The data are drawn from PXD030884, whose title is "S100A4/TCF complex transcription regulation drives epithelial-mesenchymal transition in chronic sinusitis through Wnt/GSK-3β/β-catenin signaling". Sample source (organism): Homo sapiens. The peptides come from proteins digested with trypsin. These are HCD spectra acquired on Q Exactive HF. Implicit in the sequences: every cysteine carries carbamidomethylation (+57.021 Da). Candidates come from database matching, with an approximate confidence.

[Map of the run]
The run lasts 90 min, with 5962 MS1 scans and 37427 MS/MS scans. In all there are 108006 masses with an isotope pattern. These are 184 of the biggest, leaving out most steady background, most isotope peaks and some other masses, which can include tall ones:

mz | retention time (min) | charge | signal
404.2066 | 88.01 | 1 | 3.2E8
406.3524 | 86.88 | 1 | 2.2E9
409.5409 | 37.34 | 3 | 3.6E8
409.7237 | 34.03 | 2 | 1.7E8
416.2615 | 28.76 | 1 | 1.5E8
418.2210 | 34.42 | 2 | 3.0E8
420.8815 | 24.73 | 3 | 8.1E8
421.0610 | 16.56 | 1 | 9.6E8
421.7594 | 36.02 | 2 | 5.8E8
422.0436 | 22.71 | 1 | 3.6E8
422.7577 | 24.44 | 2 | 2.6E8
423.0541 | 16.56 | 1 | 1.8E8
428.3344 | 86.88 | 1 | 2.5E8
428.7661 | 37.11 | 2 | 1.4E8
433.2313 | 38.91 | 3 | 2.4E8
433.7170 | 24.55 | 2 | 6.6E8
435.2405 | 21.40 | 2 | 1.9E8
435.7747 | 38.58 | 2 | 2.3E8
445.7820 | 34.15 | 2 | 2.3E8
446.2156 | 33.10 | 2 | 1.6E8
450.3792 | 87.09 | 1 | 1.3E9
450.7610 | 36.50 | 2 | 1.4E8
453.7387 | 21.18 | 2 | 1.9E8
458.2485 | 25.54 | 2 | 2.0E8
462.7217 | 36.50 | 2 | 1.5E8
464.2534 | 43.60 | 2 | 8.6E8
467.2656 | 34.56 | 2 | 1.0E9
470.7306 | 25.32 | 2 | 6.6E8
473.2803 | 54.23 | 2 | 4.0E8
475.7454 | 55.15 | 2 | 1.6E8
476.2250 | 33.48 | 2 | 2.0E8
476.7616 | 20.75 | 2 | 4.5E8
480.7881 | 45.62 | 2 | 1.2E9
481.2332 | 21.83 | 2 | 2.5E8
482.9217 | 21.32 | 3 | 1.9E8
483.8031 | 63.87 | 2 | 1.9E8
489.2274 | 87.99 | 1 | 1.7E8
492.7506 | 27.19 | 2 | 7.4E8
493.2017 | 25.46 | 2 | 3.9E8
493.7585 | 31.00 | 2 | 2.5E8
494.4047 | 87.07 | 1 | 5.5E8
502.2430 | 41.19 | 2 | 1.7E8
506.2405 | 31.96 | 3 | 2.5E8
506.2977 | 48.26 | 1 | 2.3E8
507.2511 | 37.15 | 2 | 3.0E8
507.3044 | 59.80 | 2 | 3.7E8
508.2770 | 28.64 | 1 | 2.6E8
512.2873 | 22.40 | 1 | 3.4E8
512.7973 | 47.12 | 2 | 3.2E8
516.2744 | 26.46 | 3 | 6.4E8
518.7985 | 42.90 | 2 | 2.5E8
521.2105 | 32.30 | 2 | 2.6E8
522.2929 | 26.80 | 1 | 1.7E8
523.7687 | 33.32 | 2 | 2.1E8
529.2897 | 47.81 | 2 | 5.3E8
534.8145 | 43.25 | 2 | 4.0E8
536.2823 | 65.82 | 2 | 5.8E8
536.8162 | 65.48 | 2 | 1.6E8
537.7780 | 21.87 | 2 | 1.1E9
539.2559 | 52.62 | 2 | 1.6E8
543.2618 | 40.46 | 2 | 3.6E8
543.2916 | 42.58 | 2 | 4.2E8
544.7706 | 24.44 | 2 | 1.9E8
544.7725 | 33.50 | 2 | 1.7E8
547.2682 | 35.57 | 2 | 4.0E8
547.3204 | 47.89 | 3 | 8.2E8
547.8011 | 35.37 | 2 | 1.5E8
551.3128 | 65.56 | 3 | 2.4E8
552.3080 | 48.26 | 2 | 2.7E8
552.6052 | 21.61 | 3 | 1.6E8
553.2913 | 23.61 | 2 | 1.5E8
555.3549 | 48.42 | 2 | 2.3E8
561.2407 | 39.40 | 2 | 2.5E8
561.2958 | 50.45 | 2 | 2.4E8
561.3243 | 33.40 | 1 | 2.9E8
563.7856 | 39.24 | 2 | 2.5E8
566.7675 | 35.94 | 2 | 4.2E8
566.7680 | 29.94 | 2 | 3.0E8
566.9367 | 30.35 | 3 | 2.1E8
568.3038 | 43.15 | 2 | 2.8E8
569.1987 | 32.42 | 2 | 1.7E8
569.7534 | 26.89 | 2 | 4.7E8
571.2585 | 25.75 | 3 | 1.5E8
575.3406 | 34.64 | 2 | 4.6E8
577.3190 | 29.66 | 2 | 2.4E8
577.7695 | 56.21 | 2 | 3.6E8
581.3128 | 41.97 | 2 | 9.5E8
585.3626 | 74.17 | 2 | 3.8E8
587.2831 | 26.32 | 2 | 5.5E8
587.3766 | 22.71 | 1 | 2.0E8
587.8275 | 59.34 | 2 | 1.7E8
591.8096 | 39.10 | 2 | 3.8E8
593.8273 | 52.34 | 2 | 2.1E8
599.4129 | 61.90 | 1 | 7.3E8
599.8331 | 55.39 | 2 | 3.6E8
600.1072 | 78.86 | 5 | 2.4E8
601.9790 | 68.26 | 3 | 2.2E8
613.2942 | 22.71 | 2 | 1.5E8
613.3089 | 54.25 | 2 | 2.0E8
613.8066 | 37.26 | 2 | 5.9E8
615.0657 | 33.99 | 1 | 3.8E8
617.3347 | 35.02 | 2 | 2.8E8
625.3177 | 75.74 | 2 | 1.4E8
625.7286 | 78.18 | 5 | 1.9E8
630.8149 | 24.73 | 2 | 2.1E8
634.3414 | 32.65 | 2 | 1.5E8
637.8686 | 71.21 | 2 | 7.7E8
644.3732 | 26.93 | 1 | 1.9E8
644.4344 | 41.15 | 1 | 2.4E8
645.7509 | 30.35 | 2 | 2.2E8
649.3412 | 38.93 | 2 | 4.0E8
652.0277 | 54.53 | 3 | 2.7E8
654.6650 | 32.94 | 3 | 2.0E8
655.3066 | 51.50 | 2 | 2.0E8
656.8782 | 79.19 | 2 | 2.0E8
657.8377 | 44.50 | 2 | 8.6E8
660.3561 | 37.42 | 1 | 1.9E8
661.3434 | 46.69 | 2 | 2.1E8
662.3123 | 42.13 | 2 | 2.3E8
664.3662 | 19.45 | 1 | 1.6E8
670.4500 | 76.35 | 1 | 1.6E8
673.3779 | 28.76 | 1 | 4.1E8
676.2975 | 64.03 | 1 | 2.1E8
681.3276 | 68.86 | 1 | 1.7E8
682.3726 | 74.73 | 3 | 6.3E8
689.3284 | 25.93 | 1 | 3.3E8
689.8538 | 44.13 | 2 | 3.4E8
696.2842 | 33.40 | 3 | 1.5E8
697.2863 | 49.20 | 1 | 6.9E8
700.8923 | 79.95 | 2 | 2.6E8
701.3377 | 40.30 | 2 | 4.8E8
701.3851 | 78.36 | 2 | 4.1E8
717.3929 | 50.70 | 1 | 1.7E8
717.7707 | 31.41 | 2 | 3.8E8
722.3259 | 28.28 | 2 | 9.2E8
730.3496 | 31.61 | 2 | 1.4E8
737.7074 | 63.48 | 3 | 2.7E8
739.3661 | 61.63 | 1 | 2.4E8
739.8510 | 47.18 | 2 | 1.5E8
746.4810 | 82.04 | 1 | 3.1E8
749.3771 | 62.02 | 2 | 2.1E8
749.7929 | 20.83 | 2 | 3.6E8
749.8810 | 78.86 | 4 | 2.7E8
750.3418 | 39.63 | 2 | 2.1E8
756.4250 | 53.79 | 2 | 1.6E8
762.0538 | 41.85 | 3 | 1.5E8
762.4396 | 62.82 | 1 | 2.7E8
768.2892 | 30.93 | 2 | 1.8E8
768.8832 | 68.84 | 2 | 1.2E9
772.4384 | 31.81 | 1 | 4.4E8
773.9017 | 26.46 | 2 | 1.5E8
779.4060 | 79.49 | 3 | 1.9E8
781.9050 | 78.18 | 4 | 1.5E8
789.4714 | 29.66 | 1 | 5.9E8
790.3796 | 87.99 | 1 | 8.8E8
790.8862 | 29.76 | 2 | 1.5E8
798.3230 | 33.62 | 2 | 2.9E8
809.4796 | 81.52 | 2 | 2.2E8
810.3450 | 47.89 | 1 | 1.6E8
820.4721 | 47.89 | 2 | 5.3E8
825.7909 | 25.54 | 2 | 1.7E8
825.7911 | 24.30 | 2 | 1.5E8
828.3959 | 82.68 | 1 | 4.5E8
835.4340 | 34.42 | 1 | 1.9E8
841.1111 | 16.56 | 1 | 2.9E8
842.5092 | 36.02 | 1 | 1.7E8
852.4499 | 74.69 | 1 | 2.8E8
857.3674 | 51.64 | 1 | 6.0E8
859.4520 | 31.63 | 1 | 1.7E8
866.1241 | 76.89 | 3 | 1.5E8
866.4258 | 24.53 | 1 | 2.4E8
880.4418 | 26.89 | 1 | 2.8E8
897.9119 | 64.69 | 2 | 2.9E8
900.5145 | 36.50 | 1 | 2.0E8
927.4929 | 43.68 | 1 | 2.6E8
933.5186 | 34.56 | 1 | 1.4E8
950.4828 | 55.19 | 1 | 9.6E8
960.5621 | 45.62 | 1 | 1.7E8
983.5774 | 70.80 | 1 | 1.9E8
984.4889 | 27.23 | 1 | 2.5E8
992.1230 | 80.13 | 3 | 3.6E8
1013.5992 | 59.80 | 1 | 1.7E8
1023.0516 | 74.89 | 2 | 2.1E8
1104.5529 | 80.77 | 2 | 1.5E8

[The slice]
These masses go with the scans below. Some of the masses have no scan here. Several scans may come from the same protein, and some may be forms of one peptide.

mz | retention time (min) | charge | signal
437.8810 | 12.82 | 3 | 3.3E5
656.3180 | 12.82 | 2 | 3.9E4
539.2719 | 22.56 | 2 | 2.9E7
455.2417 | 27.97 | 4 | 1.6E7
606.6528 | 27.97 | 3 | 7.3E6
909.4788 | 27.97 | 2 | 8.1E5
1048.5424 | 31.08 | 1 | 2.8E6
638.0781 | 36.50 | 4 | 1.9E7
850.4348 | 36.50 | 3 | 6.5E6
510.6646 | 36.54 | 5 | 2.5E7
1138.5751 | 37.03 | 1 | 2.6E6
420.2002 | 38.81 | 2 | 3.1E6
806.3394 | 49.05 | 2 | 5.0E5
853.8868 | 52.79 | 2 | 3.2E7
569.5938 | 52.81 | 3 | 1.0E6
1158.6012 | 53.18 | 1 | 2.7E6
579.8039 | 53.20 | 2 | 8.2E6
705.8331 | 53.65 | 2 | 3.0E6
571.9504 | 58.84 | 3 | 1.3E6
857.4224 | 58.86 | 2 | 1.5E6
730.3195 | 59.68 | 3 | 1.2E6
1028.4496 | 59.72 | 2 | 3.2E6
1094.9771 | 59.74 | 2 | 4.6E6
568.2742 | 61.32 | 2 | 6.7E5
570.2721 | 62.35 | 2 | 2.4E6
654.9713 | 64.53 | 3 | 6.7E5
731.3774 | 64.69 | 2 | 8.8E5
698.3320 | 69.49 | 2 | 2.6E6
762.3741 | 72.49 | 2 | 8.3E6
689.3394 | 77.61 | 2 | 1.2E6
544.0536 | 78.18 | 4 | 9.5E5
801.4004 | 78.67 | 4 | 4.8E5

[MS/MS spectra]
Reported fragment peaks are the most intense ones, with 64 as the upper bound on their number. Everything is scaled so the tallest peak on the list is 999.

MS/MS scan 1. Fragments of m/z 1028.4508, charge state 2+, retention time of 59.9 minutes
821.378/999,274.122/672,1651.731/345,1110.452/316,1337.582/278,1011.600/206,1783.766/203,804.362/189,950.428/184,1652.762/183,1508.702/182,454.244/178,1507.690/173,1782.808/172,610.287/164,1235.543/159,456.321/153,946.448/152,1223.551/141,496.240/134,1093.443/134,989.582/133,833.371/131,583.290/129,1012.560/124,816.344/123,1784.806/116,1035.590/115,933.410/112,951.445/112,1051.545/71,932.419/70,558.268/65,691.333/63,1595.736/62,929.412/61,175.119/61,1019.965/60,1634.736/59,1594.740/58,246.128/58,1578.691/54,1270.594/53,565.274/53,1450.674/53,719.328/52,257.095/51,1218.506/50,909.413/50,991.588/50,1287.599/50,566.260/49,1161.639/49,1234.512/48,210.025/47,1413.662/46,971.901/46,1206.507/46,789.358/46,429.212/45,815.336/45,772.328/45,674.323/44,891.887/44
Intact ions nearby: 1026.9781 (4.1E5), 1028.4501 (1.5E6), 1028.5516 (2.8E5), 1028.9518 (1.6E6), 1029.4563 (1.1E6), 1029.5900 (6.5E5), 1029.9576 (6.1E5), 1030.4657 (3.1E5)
Identified fragments:
| m/z | ion |
|---|---|
| 496.240 | y4 |
| 610.287 | y5 |
| 821.378 | y7 |
| 950.428 | y8 |
| 1110.452 | y9 |
| 1223.551 | y10 |
| 1337.582 | y11 |
| 1450.674 | y12 |
| 1507.690 | y13 |
| 1594.740 | y14 |
| 1651.731 | y15 |
| 1782.808 | y16 |
| 891.887 | y16++ |
| 971.901 | y17++ |
| 274.122 | b2 |
| 719.328 | b7 |
| 833.371 | b8 |
| 946.448 | b9 |
| 1235.543 | b11 |
| 909.413 | b16++ |
| 804.362 | y7-NH3 |
| 932.419 | y8-H2O |
| 933.410 | y8-NH3 |
| 1093.443 | y9-NH3 |
| 1206.507 | y10-NH3 |
| 789.358 | y14-NH3++ |
| 1634.736 | y15-NH3 |
| 816.344 | b8-NH3 |
| 929.412 | b9-NH3 |
| 1218.506 | b11-NH3 |
| 246.128 | a2 |
| 691.333 | a7 |
| 429.212 | internal NKEG |
| 454.244 | internal PNNK |
| 583.290 | internal PNNKE |
| 1508.702 | y13 iso1 |
| 1595.736 | y14 iso1 |
Top hit: LCMGSGLNLCEPNNKEGY [high, 99%]
Source protein: Serotransferrin (TF, P02787)

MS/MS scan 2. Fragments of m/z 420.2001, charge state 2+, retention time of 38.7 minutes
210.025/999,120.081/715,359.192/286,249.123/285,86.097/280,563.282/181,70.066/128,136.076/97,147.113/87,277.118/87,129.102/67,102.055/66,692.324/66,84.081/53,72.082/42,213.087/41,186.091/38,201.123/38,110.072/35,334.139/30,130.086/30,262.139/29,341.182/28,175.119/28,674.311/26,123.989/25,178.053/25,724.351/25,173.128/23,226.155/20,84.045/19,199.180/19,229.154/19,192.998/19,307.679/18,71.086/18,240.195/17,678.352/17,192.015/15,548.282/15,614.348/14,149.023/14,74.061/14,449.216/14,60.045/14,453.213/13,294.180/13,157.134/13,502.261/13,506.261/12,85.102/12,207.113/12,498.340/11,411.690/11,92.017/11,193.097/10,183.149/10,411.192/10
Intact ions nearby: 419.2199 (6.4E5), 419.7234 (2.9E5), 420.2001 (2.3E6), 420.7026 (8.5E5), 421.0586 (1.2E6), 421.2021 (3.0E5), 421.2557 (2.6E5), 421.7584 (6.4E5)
Identified fragments:
| m/z | ion |
|---|---|
| 147.113 | y1 |
| 262.139 | y2 |
| 359.192 | y3 |
| 506.261 | y4 |
| 563.282 | y5 |
| 692.324 | y6 |
| 277.118 | b2 |
| 334.139 | b3 |
| 129.102 | y1-H2O |
| 130.086 | y1-NH3 |
| 341.182 | y3-H2O |
| 674.311 | y6-H2O |
| 249.123 | a2 |
| 411.192 | p-H2O++ |
| 411.690 | p-NH3++ |
| 213.087 | internal PD |
| 70.066 | P immonium |
| 84.045 | E-H2O immonium |
| 84.081 | K-NH3 immonium |
| 102.055 | E immonium |
| 120.081 | F immonium |
Top hit: FEGFPDK [high, 99%]
Source protein: Protein S100-A4 (S100A4, P26447)

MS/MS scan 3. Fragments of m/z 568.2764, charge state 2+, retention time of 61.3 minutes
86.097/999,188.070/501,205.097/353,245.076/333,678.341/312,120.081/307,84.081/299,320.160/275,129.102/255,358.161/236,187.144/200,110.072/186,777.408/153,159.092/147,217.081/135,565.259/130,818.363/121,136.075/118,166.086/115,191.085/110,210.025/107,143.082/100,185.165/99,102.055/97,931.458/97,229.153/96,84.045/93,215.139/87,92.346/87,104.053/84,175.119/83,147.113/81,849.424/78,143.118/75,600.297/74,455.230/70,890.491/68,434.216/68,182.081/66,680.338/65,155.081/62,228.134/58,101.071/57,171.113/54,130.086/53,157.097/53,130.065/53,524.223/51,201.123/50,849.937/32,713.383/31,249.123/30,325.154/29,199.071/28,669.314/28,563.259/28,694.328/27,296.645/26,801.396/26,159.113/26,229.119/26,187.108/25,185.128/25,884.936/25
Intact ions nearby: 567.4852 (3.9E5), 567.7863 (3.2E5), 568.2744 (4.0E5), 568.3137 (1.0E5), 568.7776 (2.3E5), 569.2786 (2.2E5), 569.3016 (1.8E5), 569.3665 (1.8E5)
Identified fragments: -
Top hit: not identified

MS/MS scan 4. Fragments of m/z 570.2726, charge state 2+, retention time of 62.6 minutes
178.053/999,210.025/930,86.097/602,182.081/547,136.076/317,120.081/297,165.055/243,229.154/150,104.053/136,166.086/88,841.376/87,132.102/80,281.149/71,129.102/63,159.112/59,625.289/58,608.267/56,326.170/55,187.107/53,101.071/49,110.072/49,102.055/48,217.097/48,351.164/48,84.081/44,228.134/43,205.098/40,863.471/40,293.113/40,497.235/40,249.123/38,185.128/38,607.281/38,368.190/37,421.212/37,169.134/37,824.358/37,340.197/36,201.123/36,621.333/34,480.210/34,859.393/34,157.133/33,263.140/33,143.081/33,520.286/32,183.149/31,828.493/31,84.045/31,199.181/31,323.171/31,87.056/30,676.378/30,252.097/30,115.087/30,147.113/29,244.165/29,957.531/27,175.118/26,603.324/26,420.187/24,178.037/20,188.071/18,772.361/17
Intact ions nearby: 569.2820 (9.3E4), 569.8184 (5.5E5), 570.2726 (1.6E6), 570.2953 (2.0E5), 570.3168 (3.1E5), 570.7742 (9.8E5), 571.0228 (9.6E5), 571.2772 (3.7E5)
Identified fragments:
| m/z | ion |
|---|---|
| 182.081 | y1 |
| 281.149 | y2 |
| 368.190 | b4 |
| 497.235 | b5 |
| 625.289 | b7 |
| 772.361 | b8 |
| 859.393 | b9 |
| 263.140 | y2-H2O |
| 252.097 | b3-NH3 |
| 351.164 | b4-NH3 |
| 480.210 | b5-NH3 |
| 607.281 | b7-H2O |
| 608.267 | b7-NH3 |
| 841.376 | b9-H2O |
| 87.056 | a1 |
| 340.197 | a4 |
| 326.170 | internal PVE |
| 84.045 | E-H2O immonium |
| 102.055 | E immonium |
| 120.081 | F immonium |
| 136.076 | Y immonium |
Top hit: NGPVEGAFSVY [high, 99%]
Source protein: Cathepsin B (CTSB, P07858)

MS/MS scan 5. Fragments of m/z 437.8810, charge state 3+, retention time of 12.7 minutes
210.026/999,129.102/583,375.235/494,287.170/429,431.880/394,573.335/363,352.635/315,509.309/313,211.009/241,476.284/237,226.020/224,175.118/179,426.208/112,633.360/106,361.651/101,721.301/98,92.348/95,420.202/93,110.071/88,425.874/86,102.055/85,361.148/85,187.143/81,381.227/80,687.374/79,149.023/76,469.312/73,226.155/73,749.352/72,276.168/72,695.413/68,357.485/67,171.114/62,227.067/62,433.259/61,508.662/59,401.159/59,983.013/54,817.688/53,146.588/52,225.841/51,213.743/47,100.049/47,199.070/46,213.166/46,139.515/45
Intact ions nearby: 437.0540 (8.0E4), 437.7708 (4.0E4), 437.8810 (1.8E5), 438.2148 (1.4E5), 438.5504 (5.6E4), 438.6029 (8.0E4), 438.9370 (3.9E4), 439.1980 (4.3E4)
Identified fragments:
| m/z | ion |
|---|---|
| 175.118 | y1 |
| 276.168 | y2 |
| 375.235 | y3 |
| 476.284 | y4 |
| 573.335 | y5 |
| 287.170 | y5++ |
| 687.374 | y6 |
| 227.067 | b2-H2O |
| 721.301 | b6-H2O |
| 361.148 | b6-H2O++ |
| 102.055 | a1 |
| 431.880 | p-H2O+++ |
| 110.071 | H immonium |
Top hit: EDDHKNPTVTR [high, 99%]
Source protein: Pappalysin-1 (PAPPA, Q13219)

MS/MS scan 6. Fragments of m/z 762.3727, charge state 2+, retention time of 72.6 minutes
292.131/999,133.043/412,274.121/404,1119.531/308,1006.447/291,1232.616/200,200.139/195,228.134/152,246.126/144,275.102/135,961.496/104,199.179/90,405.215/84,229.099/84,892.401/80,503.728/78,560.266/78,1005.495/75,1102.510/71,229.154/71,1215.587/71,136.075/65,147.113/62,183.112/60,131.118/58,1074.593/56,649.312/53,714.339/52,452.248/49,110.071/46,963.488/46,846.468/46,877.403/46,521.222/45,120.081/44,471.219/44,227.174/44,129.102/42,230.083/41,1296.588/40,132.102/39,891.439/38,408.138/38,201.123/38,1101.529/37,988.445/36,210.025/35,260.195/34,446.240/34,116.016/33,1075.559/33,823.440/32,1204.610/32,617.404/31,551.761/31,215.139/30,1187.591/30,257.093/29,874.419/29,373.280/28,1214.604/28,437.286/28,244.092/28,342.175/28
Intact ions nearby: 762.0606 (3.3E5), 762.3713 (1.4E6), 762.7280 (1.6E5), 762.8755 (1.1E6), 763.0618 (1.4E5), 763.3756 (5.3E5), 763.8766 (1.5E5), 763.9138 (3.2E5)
Identified fragments:
| m/z | ion |
|---|---|
| 132.102 | y1 |
| 292.131 | y2 |
| 405.215 | y3 |
| 228.134 | b2 |
| 342.175 | b3 |
| 471.219 | b4 |
| 714.339 | b6 |
| 877.403 | b7 |
| 1006.447 | b8 |
| 503.728 | b8++ |
| 1119.531 | b9 |
| 560.266 | b9++ |
| 1232.616 | b10 |
| 274.121 | y2-H2O |
| 988.445 | b8-H2O |
| 1101.529 | b9-H2O |
| 1102.510 | b9-NH3 |
| 551.761 | b9-NH3++ |
| 1214.604 | b10-H2O |
| 1215.587 | b10-NH3 |
| 200.139 | a2 |
| 199.179 | internal LL-CO |
| 227.174 | internal LL |
| 244.092 | internal NE |
| 408.138 | internal DYE |
| 521.222 | internal DYEL |
| 133.043 | C(cam) immonium |
| 136.075 | Y immonium |
Top hit: NLNEKDYELLCL [high, 99%]
Source protein: Serotransferrin (TF, P02787)

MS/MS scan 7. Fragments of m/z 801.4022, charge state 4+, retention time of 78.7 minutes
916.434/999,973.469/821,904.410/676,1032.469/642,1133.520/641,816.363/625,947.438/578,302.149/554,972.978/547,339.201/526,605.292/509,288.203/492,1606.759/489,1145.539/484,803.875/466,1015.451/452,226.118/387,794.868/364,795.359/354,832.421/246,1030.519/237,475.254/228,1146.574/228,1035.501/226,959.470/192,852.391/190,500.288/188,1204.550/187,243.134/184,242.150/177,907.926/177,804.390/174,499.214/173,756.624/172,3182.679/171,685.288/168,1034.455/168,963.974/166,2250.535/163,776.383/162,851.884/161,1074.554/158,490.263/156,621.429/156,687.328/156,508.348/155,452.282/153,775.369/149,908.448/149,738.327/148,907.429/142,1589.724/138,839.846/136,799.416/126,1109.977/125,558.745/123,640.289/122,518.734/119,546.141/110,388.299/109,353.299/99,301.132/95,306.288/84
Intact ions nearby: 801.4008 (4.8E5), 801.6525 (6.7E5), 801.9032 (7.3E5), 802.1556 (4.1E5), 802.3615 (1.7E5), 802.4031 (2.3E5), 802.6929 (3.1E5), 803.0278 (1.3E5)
Identified fragments:
| m/z | ion |
|---|---|
| 475.254 | y4 |
| 775.369 | y6 |
| 904.410 | y7 |
| 1032.469 | y8 |
| 1145.539 | y9 |
| 243.134 | b2 |
| 1606.759 | b15 |
| 803.875 | b15++ |
| 852.391 | b16++ |
| 916.434 | b17++ |
| 972.978 | b18++ |
| 1015.451 | y8-NH3 |
| 738.327 | b14-H2O++ |
| 794.868 | b15-H2O++ |
| 907.429 | b17-H2O++ |
| 907.926 | b17-NH3++ |
| 963.974 | b18-H2O++ |
| 339.201 | internal LPQ |
| 452.282 | internal LPQL |
Top hit: EILSDMETHGAHTALPQLLLQENWDNVK [fairly high, 90%]
Source protein: Pappalysin-1 (PAPPA, Q13219)

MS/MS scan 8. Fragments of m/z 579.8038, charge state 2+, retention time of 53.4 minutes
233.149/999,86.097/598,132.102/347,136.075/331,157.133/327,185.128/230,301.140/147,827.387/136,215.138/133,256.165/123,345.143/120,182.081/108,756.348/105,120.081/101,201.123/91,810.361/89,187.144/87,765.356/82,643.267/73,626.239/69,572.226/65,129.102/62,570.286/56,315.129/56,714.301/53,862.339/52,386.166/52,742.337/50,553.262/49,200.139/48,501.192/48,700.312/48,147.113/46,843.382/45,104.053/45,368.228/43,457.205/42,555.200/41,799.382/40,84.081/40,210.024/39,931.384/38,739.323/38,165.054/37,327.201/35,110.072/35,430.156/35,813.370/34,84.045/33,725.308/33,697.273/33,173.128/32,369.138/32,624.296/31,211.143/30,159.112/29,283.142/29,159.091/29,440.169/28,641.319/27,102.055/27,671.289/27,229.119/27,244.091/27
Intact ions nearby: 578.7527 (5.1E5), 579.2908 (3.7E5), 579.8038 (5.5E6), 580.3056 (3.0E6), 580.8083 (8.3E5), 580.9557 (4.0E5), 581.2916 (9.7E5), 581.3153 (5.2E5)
Identified fragments:
| m/z | ion |
|---|---|
| 132.102 | y1 |
| 233.149 | y2 |
| 185.128 | b2 |
| 256.165 | b3 |
| 327.201 | b4 |
| 570.286 | b6 |
| 641.319 | b7 |
| 756.348 | b8 |
| 827.387 | b9 |
| 215.138 | y2-H2O |
| 553.262 | b6-NH3 |
| 624.296 | b7-NH3 |
| 739.323 | b8-NH3 |
| 810.361 | b9-NH3 |
| 157.133 | a2 |
| 173.128 | internal VT-CO |
| 201.123 | internal VT |
| 244.091 | internal NE |
| 315.129 | internal ANE |
| 386.166 | internal AANE |
| 430.156 | internal NEAD |
| 84.045 | E-H2O immonium |
| 86.097 | L/I immonium |
| 102.055 | E immonium |
Top hit: AIAANEADAVTL [high, 99%]
Source protein: Serotransferrin (TF, P02787)

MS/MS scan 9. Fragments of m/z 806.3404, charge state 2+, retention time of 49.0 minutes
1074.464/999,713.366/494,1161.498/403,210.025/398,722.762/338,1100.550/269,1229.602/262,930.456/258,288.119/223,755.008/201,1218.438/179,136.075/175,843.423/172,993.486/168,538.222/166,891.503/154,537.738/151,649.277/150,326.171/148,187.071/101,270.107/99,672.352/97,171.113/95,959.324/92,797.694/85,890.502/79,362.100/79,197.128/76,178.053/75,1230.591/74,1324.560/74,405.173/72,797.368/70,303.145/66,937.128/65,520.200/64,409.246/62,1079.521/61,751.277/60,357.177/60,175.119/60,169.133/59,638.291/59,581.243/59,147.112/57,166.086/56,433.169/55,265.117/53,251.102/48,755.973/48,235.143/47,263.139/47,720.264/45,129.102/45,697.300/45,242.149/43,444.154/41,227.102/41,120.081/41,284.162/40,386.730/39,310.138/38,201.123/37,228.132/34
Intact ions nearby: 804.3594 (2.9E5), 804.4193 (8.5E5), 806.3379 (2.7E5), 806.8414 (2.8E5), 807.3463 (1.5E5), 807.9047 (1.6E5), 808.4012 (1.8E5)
Identified fragments:
| m/z | ion |
|---|---|
| 166.086 | y1 |
| 303.145 | y2 |
| 649.277 | y5 |
| 1074.464 | y9 |
| 537.738 | y9++ |
| 1161.498 | y10 |
| 1324.560 | y11 |
| 187.071 | b2 |
| 288.119 | b3 |
| 270.107 | b3-H2O |
| 433.169 | b4-H2O |
| 520.200 | b5-H2O |
| 120.081 | F immonium |
| 136.075 | Y immonium |
Top hit: GETYSPAEQSCVHF [high, 99%]
Source protein: Pappalysin-1 (PAPPA, Q13219)

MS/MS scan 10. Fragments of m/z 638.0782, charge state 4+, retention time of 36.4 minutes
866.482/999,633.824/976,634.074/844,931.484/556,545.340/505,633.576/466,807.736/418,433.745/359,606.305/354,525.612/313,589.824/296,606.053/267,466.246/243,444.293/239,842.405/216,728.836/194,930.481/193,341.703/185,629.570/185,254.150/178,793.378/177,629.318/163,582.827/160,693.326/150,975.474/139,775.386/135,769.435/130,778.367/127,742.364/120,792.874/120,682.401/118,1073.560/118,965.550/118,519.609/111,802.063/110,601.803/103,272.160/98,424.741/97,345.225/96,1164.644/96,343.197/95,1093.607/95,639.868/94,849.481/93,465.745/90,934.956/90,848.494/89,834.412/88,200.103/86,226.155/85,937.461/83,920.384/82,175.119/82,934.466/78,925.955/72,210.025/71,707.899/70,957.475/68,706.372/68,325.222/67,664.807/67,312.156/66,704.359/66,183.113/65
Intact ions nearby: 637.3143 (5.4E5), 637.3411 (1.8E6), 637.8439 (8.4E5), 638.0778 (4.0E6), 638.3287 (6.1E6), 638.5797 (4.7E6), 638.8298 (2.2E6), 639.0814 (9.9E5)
Identified fragments:
| m/z | ion |
|---|---|
| 175.119 | y1 |
| 345.225 | y3 |
| 444.293 | y4 |
| 545.340 | y5 |
| 682.401 | y6 |
| 341.703 | y6++ |
| 769.435 | y7 |
| 866.482 | y8 |
| 433.745 | y8++ |
| 965.550 | y9 |
| 1093.607 | y10 |
| 1164.644 | y11 |
| 582.827 | y11++ |
| 707.899 | y13++ |
| 525.612 | y14+++ |
| 742.364 | y19+++ |
| 775.386 | y20+++ |
| 807.736 | y21+++ |
| 606.053 | y21++++ |
| 226.155 | b2 |
| 325.222 | b3 |
| 975.474 | b8 |
| 693.326 | b11++ |
| 792.874 | b13++ |
| 842.405 | b14++ |
| 424.741 | y8-H2O++ |
| 957.475 | b8-H2O |
| 633.576 | p-H2O++++ |
| 633.824 | p-NH3++++ |
| 200.103 | internal AQ |
| 312.156 | internal PVD |
| 606.305 | y21++++ iso1 |
| 634.074 | p-NH3++++ iso1 |
| 793.378 | b13++ iso1 |
Top hit: KPVDEYKDCHLAQVPSHTVVAR [high, 99%]
Source protein: Serotransferrin (TF, P02787)

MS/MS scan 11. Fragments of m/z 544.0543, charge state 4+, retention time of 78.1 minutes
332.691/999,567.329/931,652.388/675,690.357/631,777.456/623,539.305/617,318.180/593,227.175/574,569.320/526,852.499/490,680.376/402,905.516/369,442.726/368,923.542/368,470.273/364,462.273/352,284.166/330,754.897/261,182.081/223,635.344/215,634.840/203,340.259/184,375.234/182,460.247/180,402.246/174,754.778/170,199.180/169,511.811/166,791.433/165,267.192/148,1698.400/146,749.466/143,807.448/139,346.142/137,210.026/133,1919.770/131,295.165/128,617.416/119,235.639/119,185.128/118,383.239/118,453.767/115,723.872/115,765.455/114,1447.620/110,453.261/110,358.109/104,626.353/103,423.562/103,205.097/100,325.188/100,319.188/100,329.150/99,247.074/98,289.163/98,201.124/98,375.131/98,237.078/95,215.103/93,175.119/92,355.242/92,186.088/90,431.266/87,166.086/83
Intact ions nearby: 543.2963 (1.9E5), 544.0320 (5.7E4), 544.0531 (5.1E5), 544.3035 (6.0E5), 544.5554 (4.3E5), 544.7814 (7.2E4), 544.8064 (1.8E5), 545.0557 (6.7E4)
Identified fragments:
| m/z | ion |
|---|---|
| 175.119 | y1 |
| 289.163 | y2 |
| 402.246 | y3 |
| 539.305 | y4 |
| 652.388 | y5 |
| 383.239 | y6++ |
| 852.499 | y7 |
| 923.542 | y8 |
| 462.273 | y8++ |
| 511.811 | y9++ |
| 569.320 | y10++ |
| 634.840 | y11++ |
| 423.562 | y11+++ |
| 355.242 | b3 |
| 470.273 | b4 |
| 235.639 | b4++ |
| 567.329 | b5 |
| 284.166 | b5++ |
| 332.691 | b6++ |
| 777.456 | b7 |
| 905.516 | b8 |
| 453.261 | b8++ |
| 318.180 | y5-NH3++ |
| 453.767 | y8-NH3++ |
| 690.357 | y12-NH3++ |
| 749.466 | a7 |
| 199.180 | internal IL-CO |
| 201.124 | internal SI |
| 215.103 | internal DV |
| 227.175 | internal IL |
| 247.074 | internal MD |
| 346.142 | internal MDV |
| 375.131 | internal QMD |
| 635.344 | y11++ iso1 |
Top hit: VVRDPPLQMDVASILHLNR [high, 99%]
Source protein: Pappalysin-1 (PAPPA, Q13219)

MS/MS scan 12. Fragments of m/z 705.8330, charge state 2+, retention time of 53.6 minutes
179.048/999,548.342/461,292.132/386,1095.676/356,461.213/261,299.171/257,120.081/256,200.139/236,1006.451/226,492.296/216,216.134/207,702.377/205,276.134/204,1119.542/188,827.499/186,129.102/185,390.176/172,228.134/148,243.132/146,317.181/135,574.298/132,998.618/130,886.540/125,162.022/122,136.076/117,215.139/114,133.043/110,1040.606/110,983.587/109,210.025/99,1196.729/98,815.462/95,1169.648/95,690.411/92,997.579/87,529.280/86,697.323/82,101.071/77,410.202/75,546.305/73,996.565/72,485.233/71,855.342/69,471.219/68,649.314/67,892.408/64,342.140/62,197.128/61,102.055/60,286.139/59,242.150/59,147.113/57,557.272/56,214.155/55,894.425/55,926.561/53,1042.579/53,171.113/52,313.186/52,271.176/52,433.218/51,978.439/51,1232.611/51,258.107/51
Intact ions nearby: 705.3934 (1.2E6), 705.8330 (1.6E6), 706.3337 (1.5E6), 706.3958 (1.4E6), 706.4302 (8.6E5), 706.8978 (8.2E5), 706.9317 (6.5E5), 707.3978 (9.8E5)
Against scan 6, the neutral mass is about 113.08 Da lighter. The peaks in common include scan 6's b2, b4, b8 and b10. Moved by the same mass: scan 6's y2 to 179.048 (y1 here), y3 to 292.132 (y2 here).
Identified fragments:
| m/z | ion |
|---|---|
| 179.048 | y1 |
| 292.132 | y2 |
| 697.323 | y5 |
| 228.134 | b2 |
| 471.219 | b4 |
| 1006.451 | b8 |
| 1232.611 | b10 |
| 200.139 | a2 |
| 102.055 | E immonium |
| 133.043 | C(cam) immonium |
| 136.076 | Y immonium |
Top hit: NLNEKDYELLC [high, 99%]
Source protein: Serotransferrin (TF, P02787)

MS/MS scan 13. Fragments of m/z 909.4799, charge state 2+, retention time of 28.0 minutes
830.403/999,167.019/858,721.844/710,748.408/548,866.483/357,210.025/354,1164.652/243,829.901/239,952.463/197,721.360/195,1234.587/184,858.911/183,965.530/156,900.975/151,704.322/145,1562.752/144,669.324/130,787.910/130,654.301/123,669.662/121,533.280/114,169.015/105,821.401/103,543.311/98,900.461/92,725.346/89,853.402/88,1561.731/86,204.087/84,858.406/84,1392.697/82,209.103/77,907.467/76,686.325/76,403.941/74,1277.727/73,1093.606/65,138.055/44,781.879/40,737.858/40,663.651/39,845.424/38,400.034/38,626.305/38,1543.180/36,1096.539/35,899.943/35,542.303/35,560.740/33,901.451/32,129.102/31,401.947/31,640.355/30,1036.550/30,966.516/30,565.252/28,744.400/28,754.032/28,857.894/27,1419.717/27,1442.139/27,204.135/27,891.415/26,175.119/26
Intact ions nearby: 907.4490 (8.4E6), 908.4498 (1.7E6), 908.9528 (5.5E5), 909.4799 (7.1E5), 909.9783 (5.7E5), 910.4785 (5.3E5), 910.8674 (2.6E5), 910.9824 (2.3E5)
Compared with scan 10, this peptide measures about 731.34 Da lighter. Shared peaks include scan 10's y1, y8, y10 and y11.
Identified fragments:
| m/z | ion |
|---|---|
| 175.119 | y1 |
| 866.483 | y8 |
| 1093.606 | y10 |
| 1164.652 | y11 |
| 1277.727 | y12 |
| 787.910 | y14++ |
| 845.424 | y15++ |
| 654.301 | b5 |
| 725.346 | b6 |
| 853.402 | b7 |
| 952.463 | b8 |
| 626.305 | a5 |
| 900.461 | p-H2O++ |
Top hit: KDCHLAQVPSHTVVAR [high, 99%]
Source protein: Serotransferrin (TF, P02787)

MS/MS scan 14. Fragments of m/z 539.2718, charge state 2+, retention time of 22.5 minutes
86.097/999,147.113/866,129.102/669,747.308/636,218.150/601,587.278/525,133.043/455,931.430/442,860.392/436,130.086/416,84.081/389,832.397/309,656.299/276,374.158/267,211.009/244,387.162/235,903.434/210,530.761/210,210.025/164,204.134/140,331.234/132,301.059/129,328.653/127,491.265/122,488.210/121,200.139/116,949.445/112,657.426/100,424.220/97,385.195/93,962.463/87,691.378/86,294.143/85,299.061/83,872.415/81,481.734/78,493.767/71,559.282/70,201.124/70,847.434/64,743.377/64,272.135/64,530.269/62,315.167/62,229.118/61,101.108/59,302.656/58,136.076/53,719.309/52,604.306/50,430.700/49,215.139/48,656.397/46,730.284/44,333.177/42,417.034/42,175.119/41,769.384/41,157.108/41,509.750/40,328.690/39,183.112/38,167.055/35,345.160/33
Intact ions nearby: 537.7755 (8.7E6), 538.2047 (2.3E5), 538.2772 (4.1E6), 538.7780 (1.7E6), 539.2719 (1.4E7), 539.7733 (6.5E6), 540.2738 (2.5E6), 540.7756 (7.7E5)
Identified fragments:
| m/z | ion |
|---|---|
| 147.113 | y1 |
| 218.150 | y2 |
| 331.234 | y3 |
| 491.265 | y4 |
| 691.378 | y6 |
| 272.135 | b2 |
| 387.162 | b3 |
| 488.210 | b4 |
| 587.278 | b5 |
| 294.143 | b5++ |
| 747.308 | b6 |
| 374.158 | b6++ |
| 860.392 | b7 |
| 430.700 | b7++ |
| 931.430 | b8 |
| 129.102 | y1-H2O |
| 130.086 | y1-NH3 |
| 200.139 | y2-H2O |
| 201.124 | y2-NH3 |
| 730.284 | b6-NH3 |
| 559.282 | a5 |
| 719.309 | a6 |
| 832.397 | a7 |
| 903.434 | a8 |
| 530.269 | p-H2O++ |
| 530.761 | p-NH3++ |
| 345.160 | internal CLA |
| 84.081 | K-NH3 immonium |
| 86.097 | L/I immonium |
| 101.108 | K immonium |
| 133.043 | C(cam) immonium |
Top hit: RDDTVCLAK [high, 99%]
Source protein: Serotransferrin (TF, P02787)

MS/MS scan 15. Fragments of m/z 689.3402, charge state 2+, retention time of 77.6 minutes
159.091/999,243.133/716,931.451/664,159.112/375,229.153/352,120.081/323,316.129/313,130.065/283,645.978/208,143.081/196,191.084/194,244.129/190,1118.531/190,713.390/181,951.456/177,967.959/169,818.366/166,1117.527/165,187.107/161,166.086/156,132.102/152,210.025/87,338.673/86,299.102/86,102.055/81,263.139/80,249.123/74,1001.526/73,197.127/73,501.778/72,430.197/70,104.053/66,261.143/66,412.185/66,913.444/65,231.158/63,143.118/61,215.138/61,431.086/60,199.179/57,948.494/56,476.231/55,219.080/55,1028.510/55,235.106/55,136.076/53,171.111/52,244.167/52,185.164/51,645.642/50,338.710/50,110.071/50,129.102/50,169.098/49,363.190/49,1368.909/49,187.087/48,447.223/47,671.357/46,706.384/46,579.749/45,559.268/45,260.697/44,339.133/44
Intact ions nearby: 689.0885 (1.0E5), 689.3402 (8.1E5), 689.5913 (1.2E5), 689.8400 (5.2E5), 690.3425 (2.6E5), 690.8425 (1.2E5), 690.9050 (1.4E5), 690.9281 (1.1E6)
Identified fragments:
| m/z | ion |
|---|---|
| 132.102 | y1 |
| 261.143 | y2 |
| 447.223 | y3 |
| 219.080 | b2 |
| 818.366 | b8 |
| 931.451 | b9 |
| 1117.527 | b10 |
| 559.268 | b10++ |
| 243.133 | y2-H2O |
| 913.444 | b9-H2O |
| 191.084 | a2 |
| 102.055 | E immonium |
| 104.053 | M immonium |
| 159.091 | W immonium |
| 1118.531 | b10 iso1 |
Top hit: SMGGKEDLIWEL [medium, 80%]
Source protein: Serotransferrin (TF, P02787), if the peptide is right

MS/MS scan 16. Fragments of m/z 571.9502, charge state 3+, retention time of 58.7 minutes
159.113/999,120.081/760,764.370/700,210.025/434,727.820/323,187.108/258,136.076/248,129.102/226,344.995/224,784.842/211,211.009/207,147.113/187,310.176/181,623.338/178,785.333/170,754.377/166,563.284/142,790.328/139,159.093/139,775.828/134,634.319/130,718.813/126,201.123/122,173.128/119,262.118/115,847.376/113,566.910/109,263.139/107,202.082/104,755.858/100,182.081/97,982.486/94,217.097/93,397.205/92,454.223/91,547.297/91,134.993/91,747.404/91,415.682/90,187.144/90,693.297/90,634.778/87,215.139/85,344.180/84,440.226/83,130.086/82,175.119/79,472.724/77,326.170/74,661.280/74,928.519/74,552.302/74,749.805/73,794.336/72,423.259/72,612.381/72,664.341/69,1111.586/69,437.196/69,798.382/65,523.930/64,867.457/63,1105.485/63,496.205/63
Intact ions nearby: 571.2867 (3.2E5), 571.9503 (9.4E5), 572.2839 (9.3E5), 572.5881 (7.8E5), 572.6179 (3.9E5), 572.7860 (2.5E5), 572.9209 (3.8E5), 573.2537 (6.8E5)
Identified fragments:
| m/z | ion |
|---|---|
| 147.113 | y1 |
| 310.176 | y2 |
| 423.259 | y3 |
| 552.302 | y4 |
| 623.338 | y5 |
| 754.377 | y6 |
| 867.457 | y7 |
| 982.486 | y8 |
| 764.370 | y13++ |
| 187.108 | b2 |
| 847.376 | b8 |
| 129.102 | y1-H2O |
| 130.086 | y1-NH3 |
| 755.858 | y13-NH3++ |
| 415.682 | b8-NH3++ |
| 159.113 | a2 |
| 136.076 | Y immonium |
Top hit: SVSNSEKDIMAEIYK [high, 99%]
Source protein: Cathepsin B (CTSB, P07858)

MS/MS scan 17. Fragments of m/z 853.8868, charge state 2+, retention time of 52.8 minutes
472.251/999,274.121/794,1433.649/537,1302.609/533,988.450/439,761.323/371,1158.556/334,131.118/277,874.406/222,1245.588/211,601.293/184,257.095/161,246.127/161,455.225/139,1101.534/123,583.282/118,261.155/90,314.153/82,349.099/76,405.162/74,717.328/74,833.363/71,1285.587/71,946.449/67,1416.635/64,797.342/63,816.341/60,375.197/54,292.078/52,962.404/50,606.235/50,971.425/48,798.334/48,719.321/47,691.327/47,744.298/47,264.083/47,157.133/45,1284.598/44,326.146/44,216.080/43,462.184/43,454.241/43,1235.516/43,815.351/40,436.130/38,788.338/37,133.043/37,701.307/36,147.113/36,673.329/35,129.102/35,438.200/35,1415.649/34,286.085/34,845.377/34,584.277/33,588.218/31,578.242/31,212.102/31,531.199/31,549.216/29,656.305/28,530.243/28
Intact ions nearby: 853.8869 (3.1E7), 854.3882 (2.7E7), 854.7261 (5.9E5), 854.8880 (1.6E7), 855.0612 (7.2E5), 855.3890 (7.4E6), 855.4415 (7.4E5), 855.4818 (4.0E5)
Against scan 1, the neutral mass is about 349.13 Da lighter. The peaks in common include scan 1's b2, b7, b8, b9 and b11. Moved by the same mass: that scan's y4 to 147.113 (y1 here), y5 to 261.155 (y2 here), y7 to 472.251 (y4 here), y8 to 601.293 (y5 here), y9 to 761.323 (y6 here).
Identified fragments:
| m/z | ion |
|---|---|
| 147.113 | y1 |
| 261.155 | y2 |
| 375.197 | y3 |
| 472.251 | y4 |
| 601.293 | y5 |
| 761.323 | y6 |
| 874.406 | y7 |
| 988.450 | y8 |
| 1101.534 | y9 |
| 1158.556 | y10 |
| 1245.588 | y11 |
| 1302.609 | y12 |
| 1433.649 | y13 |
| 717.328 | y13++ |
| 797.342 | y14++ |
| 274.121 | b2 |
| 405.162 | b3 |
| 462.184 | b4 |
| 549.216 | b5 |
| 606.235 | b6 |
| 719.321 | b7 |
| 833.363 | b8 |
| 946.449 | b9 |
| 1235.516 | b11 |
| 129.102 | y1-H2O |
| 454.241 | y4-H2O |
| 455.225 | y4-NH3 |
| 583.282 | y5-H2O |
| 744.298 | y6-NH3 |
| 971.425 | y8-NH3 |
| 1284.598 | y12-H2O |
| 1285.587 | y12-NH3 |
| 1415.649 | y13-H2O |
| 788.338 | y14-H2O++ |
| 531.199 | b5-H2O |
| 701.307 | b7-H2O |
| 815.351 | b8-H2O |
| 816.341 | b8-NH3 |
| 246.127 | a2 |
| 578.242 | a6 |
| 691.327 | a7 |
| 845.377 | p-NH3++ |
| 212.102 | internal PN |
| 264.083 | internal CM-CO |
| 292.078 | internal CM |
| 326.146 | internal PNN |
| 349.099 | internal CMG |
| 436.130 | internal CMGS |
| 133.043 | C(cam) immonium |
Top hit: LCMGSGLNLCEPNNK [high, 99%]
Source protein: Serotransferrin (TF, P02787)

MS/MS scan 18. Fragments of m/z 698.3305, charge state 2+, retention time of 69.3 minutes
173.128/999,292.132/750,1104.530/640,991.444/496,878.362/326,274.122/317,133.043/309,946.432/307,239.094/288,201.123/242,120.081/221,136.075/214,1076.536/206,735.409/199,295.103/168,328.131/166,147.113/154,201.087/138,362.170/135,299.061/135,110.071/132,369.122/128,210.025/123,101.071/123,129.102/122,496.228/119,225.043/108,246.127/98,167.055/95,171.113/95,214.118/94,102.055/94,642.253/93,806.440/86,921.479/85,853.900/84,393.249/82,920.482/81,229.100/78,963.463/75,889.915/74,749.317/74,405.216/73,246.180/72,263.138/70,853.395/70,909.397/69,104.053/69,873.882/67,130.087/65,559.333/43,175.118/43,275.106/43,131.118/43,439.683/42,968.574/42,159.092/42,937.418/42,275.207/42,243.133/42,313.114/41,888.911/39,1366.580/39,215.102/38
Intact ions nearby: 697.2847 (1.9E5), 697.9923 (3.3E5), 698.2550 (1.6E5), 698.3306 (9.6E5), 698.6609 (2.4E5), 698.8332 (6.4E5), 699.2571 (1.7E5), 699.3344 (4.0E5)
Identified fragments:
| m/z | ion |
|---|---|
| 292.132 | y2 |
| 405.216 | y3 |
| 749.317 | b6 |
| 878.362 | b7 |
| 439.683 | b7++ |
| 991.444 | b8 |
| 496.228 | b8++ |
| 1104.530 | b9 |
| 274.122 | y2-H2O |
| 1076.536 | a9 |
| 101.071 | Q immonium |
| 102.055 | E immonium |
| 133.043 | C(cam) immonium |
| 136.075 | Y immonium |
Top hit: ADRDQYELLCL [low, 60%]
Source protein: Serotransferrin (TF, P02787), if the peptide is right

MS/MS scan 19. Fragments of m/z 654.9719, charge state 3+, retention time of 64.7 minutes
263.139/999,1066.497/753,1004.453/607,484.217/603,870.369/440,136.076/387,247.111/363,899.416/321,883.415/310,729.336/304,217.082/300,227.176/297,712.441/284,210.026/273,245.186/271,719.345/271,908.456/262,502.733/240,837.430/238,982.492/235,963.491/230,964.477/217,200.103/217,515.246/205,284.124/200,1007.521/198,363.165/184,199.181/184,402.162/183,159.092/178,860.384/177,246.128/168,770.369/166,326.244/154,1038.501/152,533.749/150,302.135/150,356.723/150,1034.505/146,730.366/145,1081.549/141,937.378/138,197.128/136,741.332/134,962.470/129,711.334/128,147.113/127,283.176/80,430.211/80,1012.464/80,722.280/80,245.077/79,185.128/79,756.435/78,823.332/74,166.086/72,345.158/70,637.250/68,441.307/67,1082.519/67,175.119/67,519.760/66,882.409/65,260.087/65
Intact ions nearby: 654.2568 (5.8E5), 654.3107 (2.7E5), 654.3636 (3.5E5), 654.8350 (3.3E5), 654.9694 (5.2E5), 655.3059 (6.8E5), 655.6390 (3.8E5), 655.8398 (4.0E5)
Identified fragments:
| m/z | ion |
|---|---|
| 722.280 | y6 |
| 1004.453 | y9 |
| 502.733 | y9++ |
| 260.087 | b3 |
| 402.162 | b5 |
| 515.246 | b6 |
| 729.336 | b8 |
| 860.384 | b9 |
| 217.082 | y2-H2O |
| 711.334 | b8-H2O |
| 1038.501 | b11-H2O |
Top hit: SGDAAIVDMVPGKPMCVES [fairly high, 90%]
Source protein: Elongation factor 1-alpha 1 (EEF1A1, P68104) (or a close relative)

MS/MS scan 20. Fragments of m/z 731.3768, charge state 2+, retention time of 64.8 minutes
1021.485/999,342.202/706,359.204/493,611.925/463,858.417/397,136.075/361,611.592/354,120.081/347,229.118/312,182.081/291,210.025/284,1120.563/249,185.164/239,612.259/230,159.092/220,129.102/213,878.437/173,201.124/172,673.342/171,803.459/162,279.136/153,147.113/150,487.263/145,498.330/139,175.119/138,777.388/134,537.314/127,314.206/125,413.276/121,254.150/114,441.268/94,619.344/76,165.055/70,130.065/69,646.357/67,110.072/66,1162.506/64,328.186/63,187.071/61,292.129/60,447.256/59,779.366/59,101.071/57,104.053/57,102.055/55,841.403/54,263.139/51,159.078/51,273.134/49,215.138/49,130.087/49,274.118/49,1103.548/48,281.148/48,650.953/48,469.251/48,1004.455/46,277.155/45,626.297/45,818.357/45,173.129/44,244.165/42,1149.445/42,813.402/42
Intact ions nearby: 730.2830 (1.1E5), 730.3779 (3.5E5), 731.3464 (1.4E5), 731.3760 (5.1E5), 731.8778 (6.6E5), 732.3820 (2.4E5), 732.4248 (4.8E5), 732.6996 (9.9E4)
Identified fragments:
| m/z | ion |
|---|---|
| 175.119 | y1 |
| 359.204 | y3 |
| 487.263 | y4 |
| 673.342 | y5 |
| 858.417 | y7 |
| 1021.485 | y8 |
| 1120.563 | y9 |
| 229.118 | b2 |
| 342.202 | b3 |
| 441.268 | b4 |
| 1103.548 | b9 |
| 469.251 | y4-H2O |
| 841.403 | y7-NH3 |
| 1004.455 | y8-NH3 |
| 201.124 | a2 |
| 314.206 | a3 |
| 413.276 | a4 |
| 263.139 | internal VY |
| 292.129 | internal YQ |
| 328.186 | internal DLV |
| 101.071 | Q immonium |
| 136.075 | Y immonium |
| 159.092 | W immonium |
Top hit: LDLVYQGWQPSR [high, 99%]
Source protein: Pappalysin-1 (PAPPA, Q13219)

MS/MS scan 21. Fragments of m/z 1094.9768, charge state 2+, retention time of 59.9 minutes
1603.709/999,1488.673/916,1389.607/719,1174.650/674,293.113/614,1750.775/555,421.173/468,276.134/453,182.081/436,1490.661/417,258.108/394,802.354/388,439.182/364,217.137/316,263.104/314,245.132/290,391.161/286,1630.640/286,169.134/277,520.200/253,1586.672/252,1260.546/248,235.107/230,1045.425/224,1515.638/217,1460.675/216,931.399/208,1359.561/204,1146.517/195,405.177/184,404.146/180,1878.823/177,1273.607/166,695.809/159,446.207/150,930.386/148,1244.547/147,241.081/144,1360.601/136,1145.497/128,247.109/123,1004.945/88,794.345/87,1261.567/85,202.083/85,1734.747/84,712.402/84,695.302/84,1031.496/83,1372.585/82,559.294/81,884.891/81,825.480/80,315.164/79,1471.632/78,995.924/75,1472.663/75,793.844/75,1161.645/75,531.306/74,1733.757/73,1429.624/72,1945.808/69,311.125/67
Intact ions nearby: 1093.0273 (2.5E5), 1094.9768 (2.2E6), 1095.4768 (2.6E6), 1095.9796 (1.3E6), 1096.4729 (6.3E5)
Identified fragments:
| m/z | ion |
|---|---|
| 182.081 | y1 |
| 311.125 | y2 |
| 439.182 | y3 |
| 1515.638 | y12 |
| 1630.640 | y13 |
| 245.132 | b2 |
| 446.207 | b4 |
| 559.294 | b5 |
| 1031.496 | b9 |
| 1146.517 | b10 |
| 1260.546 | b11 |
| 1389.607 | b12 |
| 695.302 | b12++ |
| 1488.673 | b13 |
| 1603.709 | b14 |
| 802.354 | b14++ |
| 1750.775 | b15 |
| 1878.823 | b16 |
| 293.113 | y2-H2O |
| 421.173 | y3-H2O |
| 1372.585 | b12-NH3 |
| 1471.632 | b13-NH3 |
| 1586.672 | b14-NH3 |
| 793.844 | b14-NH3++ |
| 1733.757 | b15-NH3 |
| 931.399 | b16-NH3++ |
| 995.924 | b17-NH3++ |
| 217.137 | a2 |
| 1460.675 | a13 |
| 202.083 | internal SN |
| 235.107 | internal DF-CO |
| 258.108 | internal QE |
| 263.104 | internal DF |
| 276.134 | internal FQ |
| 315.164 | internal SNL |
| 391.161 | internal DFQ |
| 405.177 | internal FQE |
| 520.200 | internal DFQE |
| 794.345 | b14-NH3++ iso1 |
| 1734.747 | b15-NH3 iso1 |
Top hit: LMSNLDSNRDNEVDFQEY [high, 99%]
Source protein: Protein S100-A4 (S100A4, P26447)

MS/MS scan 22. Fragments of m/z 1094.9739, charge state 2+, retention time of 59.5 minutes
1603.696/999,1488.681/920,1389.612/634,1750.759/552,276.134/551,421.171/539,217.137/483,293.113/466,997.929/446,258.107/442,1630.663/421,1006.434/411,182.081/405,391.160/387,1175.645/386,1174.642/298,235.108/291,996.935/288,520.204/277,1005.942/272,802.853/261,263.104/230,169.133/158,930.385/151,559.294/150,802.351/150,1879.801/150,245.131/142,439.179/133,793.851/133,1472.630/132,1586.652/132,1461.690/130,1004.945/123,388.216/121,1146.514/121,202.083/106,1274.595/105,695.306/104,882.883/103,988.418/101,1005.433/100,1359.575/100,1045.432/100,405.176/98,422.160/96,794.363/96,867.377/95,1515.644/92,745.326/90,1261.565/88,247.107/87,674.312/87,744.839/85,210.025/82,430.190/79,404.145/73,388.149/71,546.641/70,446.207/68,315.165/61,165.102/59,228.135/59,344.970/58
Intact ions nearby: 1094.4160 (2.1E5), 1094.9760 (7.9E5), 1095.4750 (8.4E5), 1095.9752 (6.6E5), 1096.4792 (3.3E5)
The same precursor as scan 21 and at about the same time. The peaks in common include scan 21's b13, b14, b14++, b15, y1, y3, y12 and y13.
Identified fragments:
| m/z | ion |
|---|---|
| 182.081 | y1 |
| 439.179 | y3 |
| 1515.644 | y12 |
| 1630.663 | y13 |
| 245.131 | b2 |
| 446.207 | b4 |
| 559.294 | b5 |
| 674.312 | b6 |
| 1146.514 | b10 |
| 1389.612 | b12 |
| 695.306 | b12++ |
| 1488.681 | b13 |
| 744.839 | b13++ |
| 1603.696 | b14 |
| 802.351 | b14++ |
| 1750.759 | b15 |
| 293.113 | y2-H2O |
| 421.171 | y3-H2O |
| 422.160 | y3-NH3 |
| 1586.652 | b14-NH3 |
| 793.851 | b14-NH3++ |
| 867.377 | b15-NH3++ |
| 217.137 | a2 |
| 202.083 | internal SN |
| 228.135 | internal NL |
| 235.108 | internal DF-CO |
| 258.107 | internal QE |
| 263.104 | internal DF |
| 276.134 | internal FQ |
| 315.165 | internal SNL |
| 391.160 | internal DFQ |
| 405.176 | internal FQE |
| 430.190 | internal SNLD |
| 520.204 | internal DFQE |
| 802.853 | b14++ iso1 |
Top hit: LMSNLDSNRDNEVDFQEY [high, 99%]
Source protein: Protein S100-A4 (S100A4, P26447)

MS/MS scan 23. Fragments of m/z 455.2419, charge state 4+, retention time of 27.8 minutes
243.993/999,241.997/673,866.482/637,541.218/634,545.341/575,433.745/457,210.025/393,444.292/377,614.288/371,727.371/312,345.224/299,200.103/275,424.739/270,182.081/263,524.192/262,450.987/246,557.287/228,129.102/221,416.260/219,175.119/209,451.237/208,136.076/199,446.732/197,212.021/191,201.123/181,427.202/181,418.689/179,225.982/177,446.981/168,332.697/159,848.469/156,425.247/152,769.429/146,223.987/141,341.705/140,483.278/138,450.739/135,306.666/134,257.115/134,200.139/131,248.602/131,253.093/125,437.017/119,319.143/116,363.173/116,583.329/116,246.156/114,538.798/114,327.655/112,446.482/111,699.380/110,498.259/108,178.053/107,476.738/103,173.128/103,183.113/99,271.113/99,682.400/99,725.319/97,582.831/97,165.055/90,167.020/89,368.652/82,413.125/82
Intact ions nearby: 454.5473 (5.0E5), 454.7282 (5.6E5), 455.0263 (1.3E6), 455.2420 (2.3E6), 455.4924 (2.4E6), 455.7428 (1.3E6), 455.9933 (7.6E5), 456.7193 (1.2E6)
Compared with scan 10, the neutral mass is about 731.35 Da lighter. Shared peaks include that scan's y4, y5, y6, y6++, y7, y8, y8++ and y11++. Shifted by that mass, divided by the ion's charge: scan 10's b11++ to 327.655 (b5++ here), b13++ to 427.202 (b7++ here), b14++ to 476.738 (b8++ here).
Identified fragments:
| m/z | ion |
|---|---|
| 175.119 | y1 |
| 246.156 | y2 |
| 345.224 | y3 |
| 444.292 | y4 |
| 545.341 | y5 |
| 682.400 | y6 |
| 341.705 | y6++ |
| 769.429 | y7 |
| 866.482 | y8 |
| 433.745 | y8++ |
| 483.278 | y9++ |
| 582.831 | y11++ |
| 541.218 | b4 |
| 271.113 | b4++ |
| 327.655 | b5++ |
| 363.173 | b6++ |
| 427.202 | b7++ |
| 476.738 | b8++ |
| 332.697 | y6-H2O++ |
| 848.469 | y8-H2O |
| 424.739 | y8-H2O++ |
| 538.798 | y10-NH3++ |
| 699.380 | y13-NH3++ |
| 524.192 | b4-NH3 |
| 319.143 | b5-NH3++ |
| 418.689 | b7-NH3++ |
| 450.739 | p-H2O++++ |
| 450.987 | p-NH3++++ |
| 173.128 | internal TV-CO |
| 183.113 | internal TV-H2O |
| 200.103 | internal AQ |
| 201.123 | internal TV |
| 413.125 | internal DCH |
| 451.237 | p-NH3++++ iso1 |
| 583.329 | y11++ iso1 |
Top hit: KDCHLAQVPSHTVVAR [high, 99%]
Source protein: Serotransferrin (TF, P02787)

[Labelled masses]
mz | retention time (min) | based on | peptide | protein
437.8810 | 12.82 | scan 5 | EDDHKNPTVTR | PAPPA
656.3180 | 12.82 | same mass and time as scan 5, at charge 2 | EDDHKNPTVTR | PAPPA
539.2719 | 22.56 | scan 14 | RDDTVCLAK | TF
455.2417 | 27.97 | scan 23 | KDCHLAQVPSHTVVAR | TF
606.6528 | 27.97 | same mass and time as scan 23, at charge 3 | KDCHLAQVPSHTVVAR | TF
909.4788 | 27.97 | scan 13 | KDCHLAQVPSHTVVAR | TF
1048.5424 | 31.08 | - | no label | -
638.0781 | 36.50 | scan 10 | KPVDEYKDCHLAQVPSHTVVAR | TF
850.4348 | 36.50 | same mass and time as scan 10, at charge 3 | KPVDEYKDCHLAQVPSHTVVAR | TF
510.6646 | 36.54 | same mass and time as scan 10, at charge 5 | KPVDEYKDCHLAQVPSHTVVAR | TF
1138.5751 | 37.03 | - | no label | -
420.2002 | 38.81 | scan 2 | FEGFPDK | S100A4
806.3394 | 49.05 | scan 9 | GETYSPAEQSCVHF | PAPPA
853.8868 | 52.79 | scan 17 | LCMGSGLNLCEPNNK | TF
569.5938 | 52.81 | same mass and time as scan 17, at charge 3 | LCMGSGLNLCEPNNK | TF
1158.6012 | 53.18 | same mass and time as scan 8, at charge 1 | AIAANEADAVTL | TF
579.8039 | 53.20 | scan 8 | AIAANEADAVTL | TF
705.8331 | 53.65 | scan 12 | NLNEKDYELLC | TF
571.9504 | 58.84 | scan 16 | SVSNSEKDIMAEIYK | CTSB
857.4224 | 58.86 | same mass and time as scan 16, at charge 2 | SVSNSEKDIMAEIYK | CTSB
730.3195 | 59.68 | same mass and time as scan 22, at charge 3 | LMSNLDSNRDNEVDFQEY | S100A4
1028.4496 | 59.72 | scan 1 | LCMGSGLNLCEPNNKEGY | TF
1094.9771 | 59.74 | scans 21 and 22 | LMSNLDSNRDNEVDFQEY | S100A4
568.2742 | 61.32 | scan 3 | no label | -
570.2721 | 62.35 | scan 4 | NGPVEGAFSVY | CTSB
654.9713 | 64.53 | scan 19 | SGDAAIVDMVPGKPMCVES | EEF1A1 (or a close relative)
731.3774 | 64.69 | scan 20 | LDLVYQGWQPSR | PAPPA
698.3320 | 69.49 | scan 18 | ADRDQYELLCL (uncertain) | TF, if the peptide is right
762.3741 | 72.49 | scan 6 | NLNEKDYELLCL | TF
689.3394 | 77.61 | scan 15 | SMGGKEDLIWEL (uncertain) | TF, if the peptide is right
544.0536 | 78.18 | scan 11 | VVRDPPLQMDVASILHLNR | PAPPA
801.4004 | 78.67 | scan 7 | EILSDMETHGAHTALPQLLLQENWDNVK | PAPPA

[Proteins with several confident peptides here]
- Scans 1, 6, 8, 10, 12, 13, 14, 17 and 23: 8 peptides of Serotransferrin (TF, P02787). These scans cover residues 70-81, 252-273, 516-533, 572-583 and 651-659 of its 698 residues. Scans 15 and 18 may belong here too.
- Scans 2, 21 and 22: 2 peptides of Protein S100-A4 (S100A4, P26447). These scans cover residues 58-75 and 90-96 of its 101 residues.
- Scans 4 and 16: 2 peptides of Cathepsin B (CTSB, P07858). These scans cover residues 231-256 of its 339 residues.
- Scans 5, 7, 9, 11 and 20: 5 peptides of Pappalysin-1 (PAPPA, Q13219). These scans cover residues 267-294, 362-372, 659-670, 888-906 and 1195-1208 of its 1627 residues.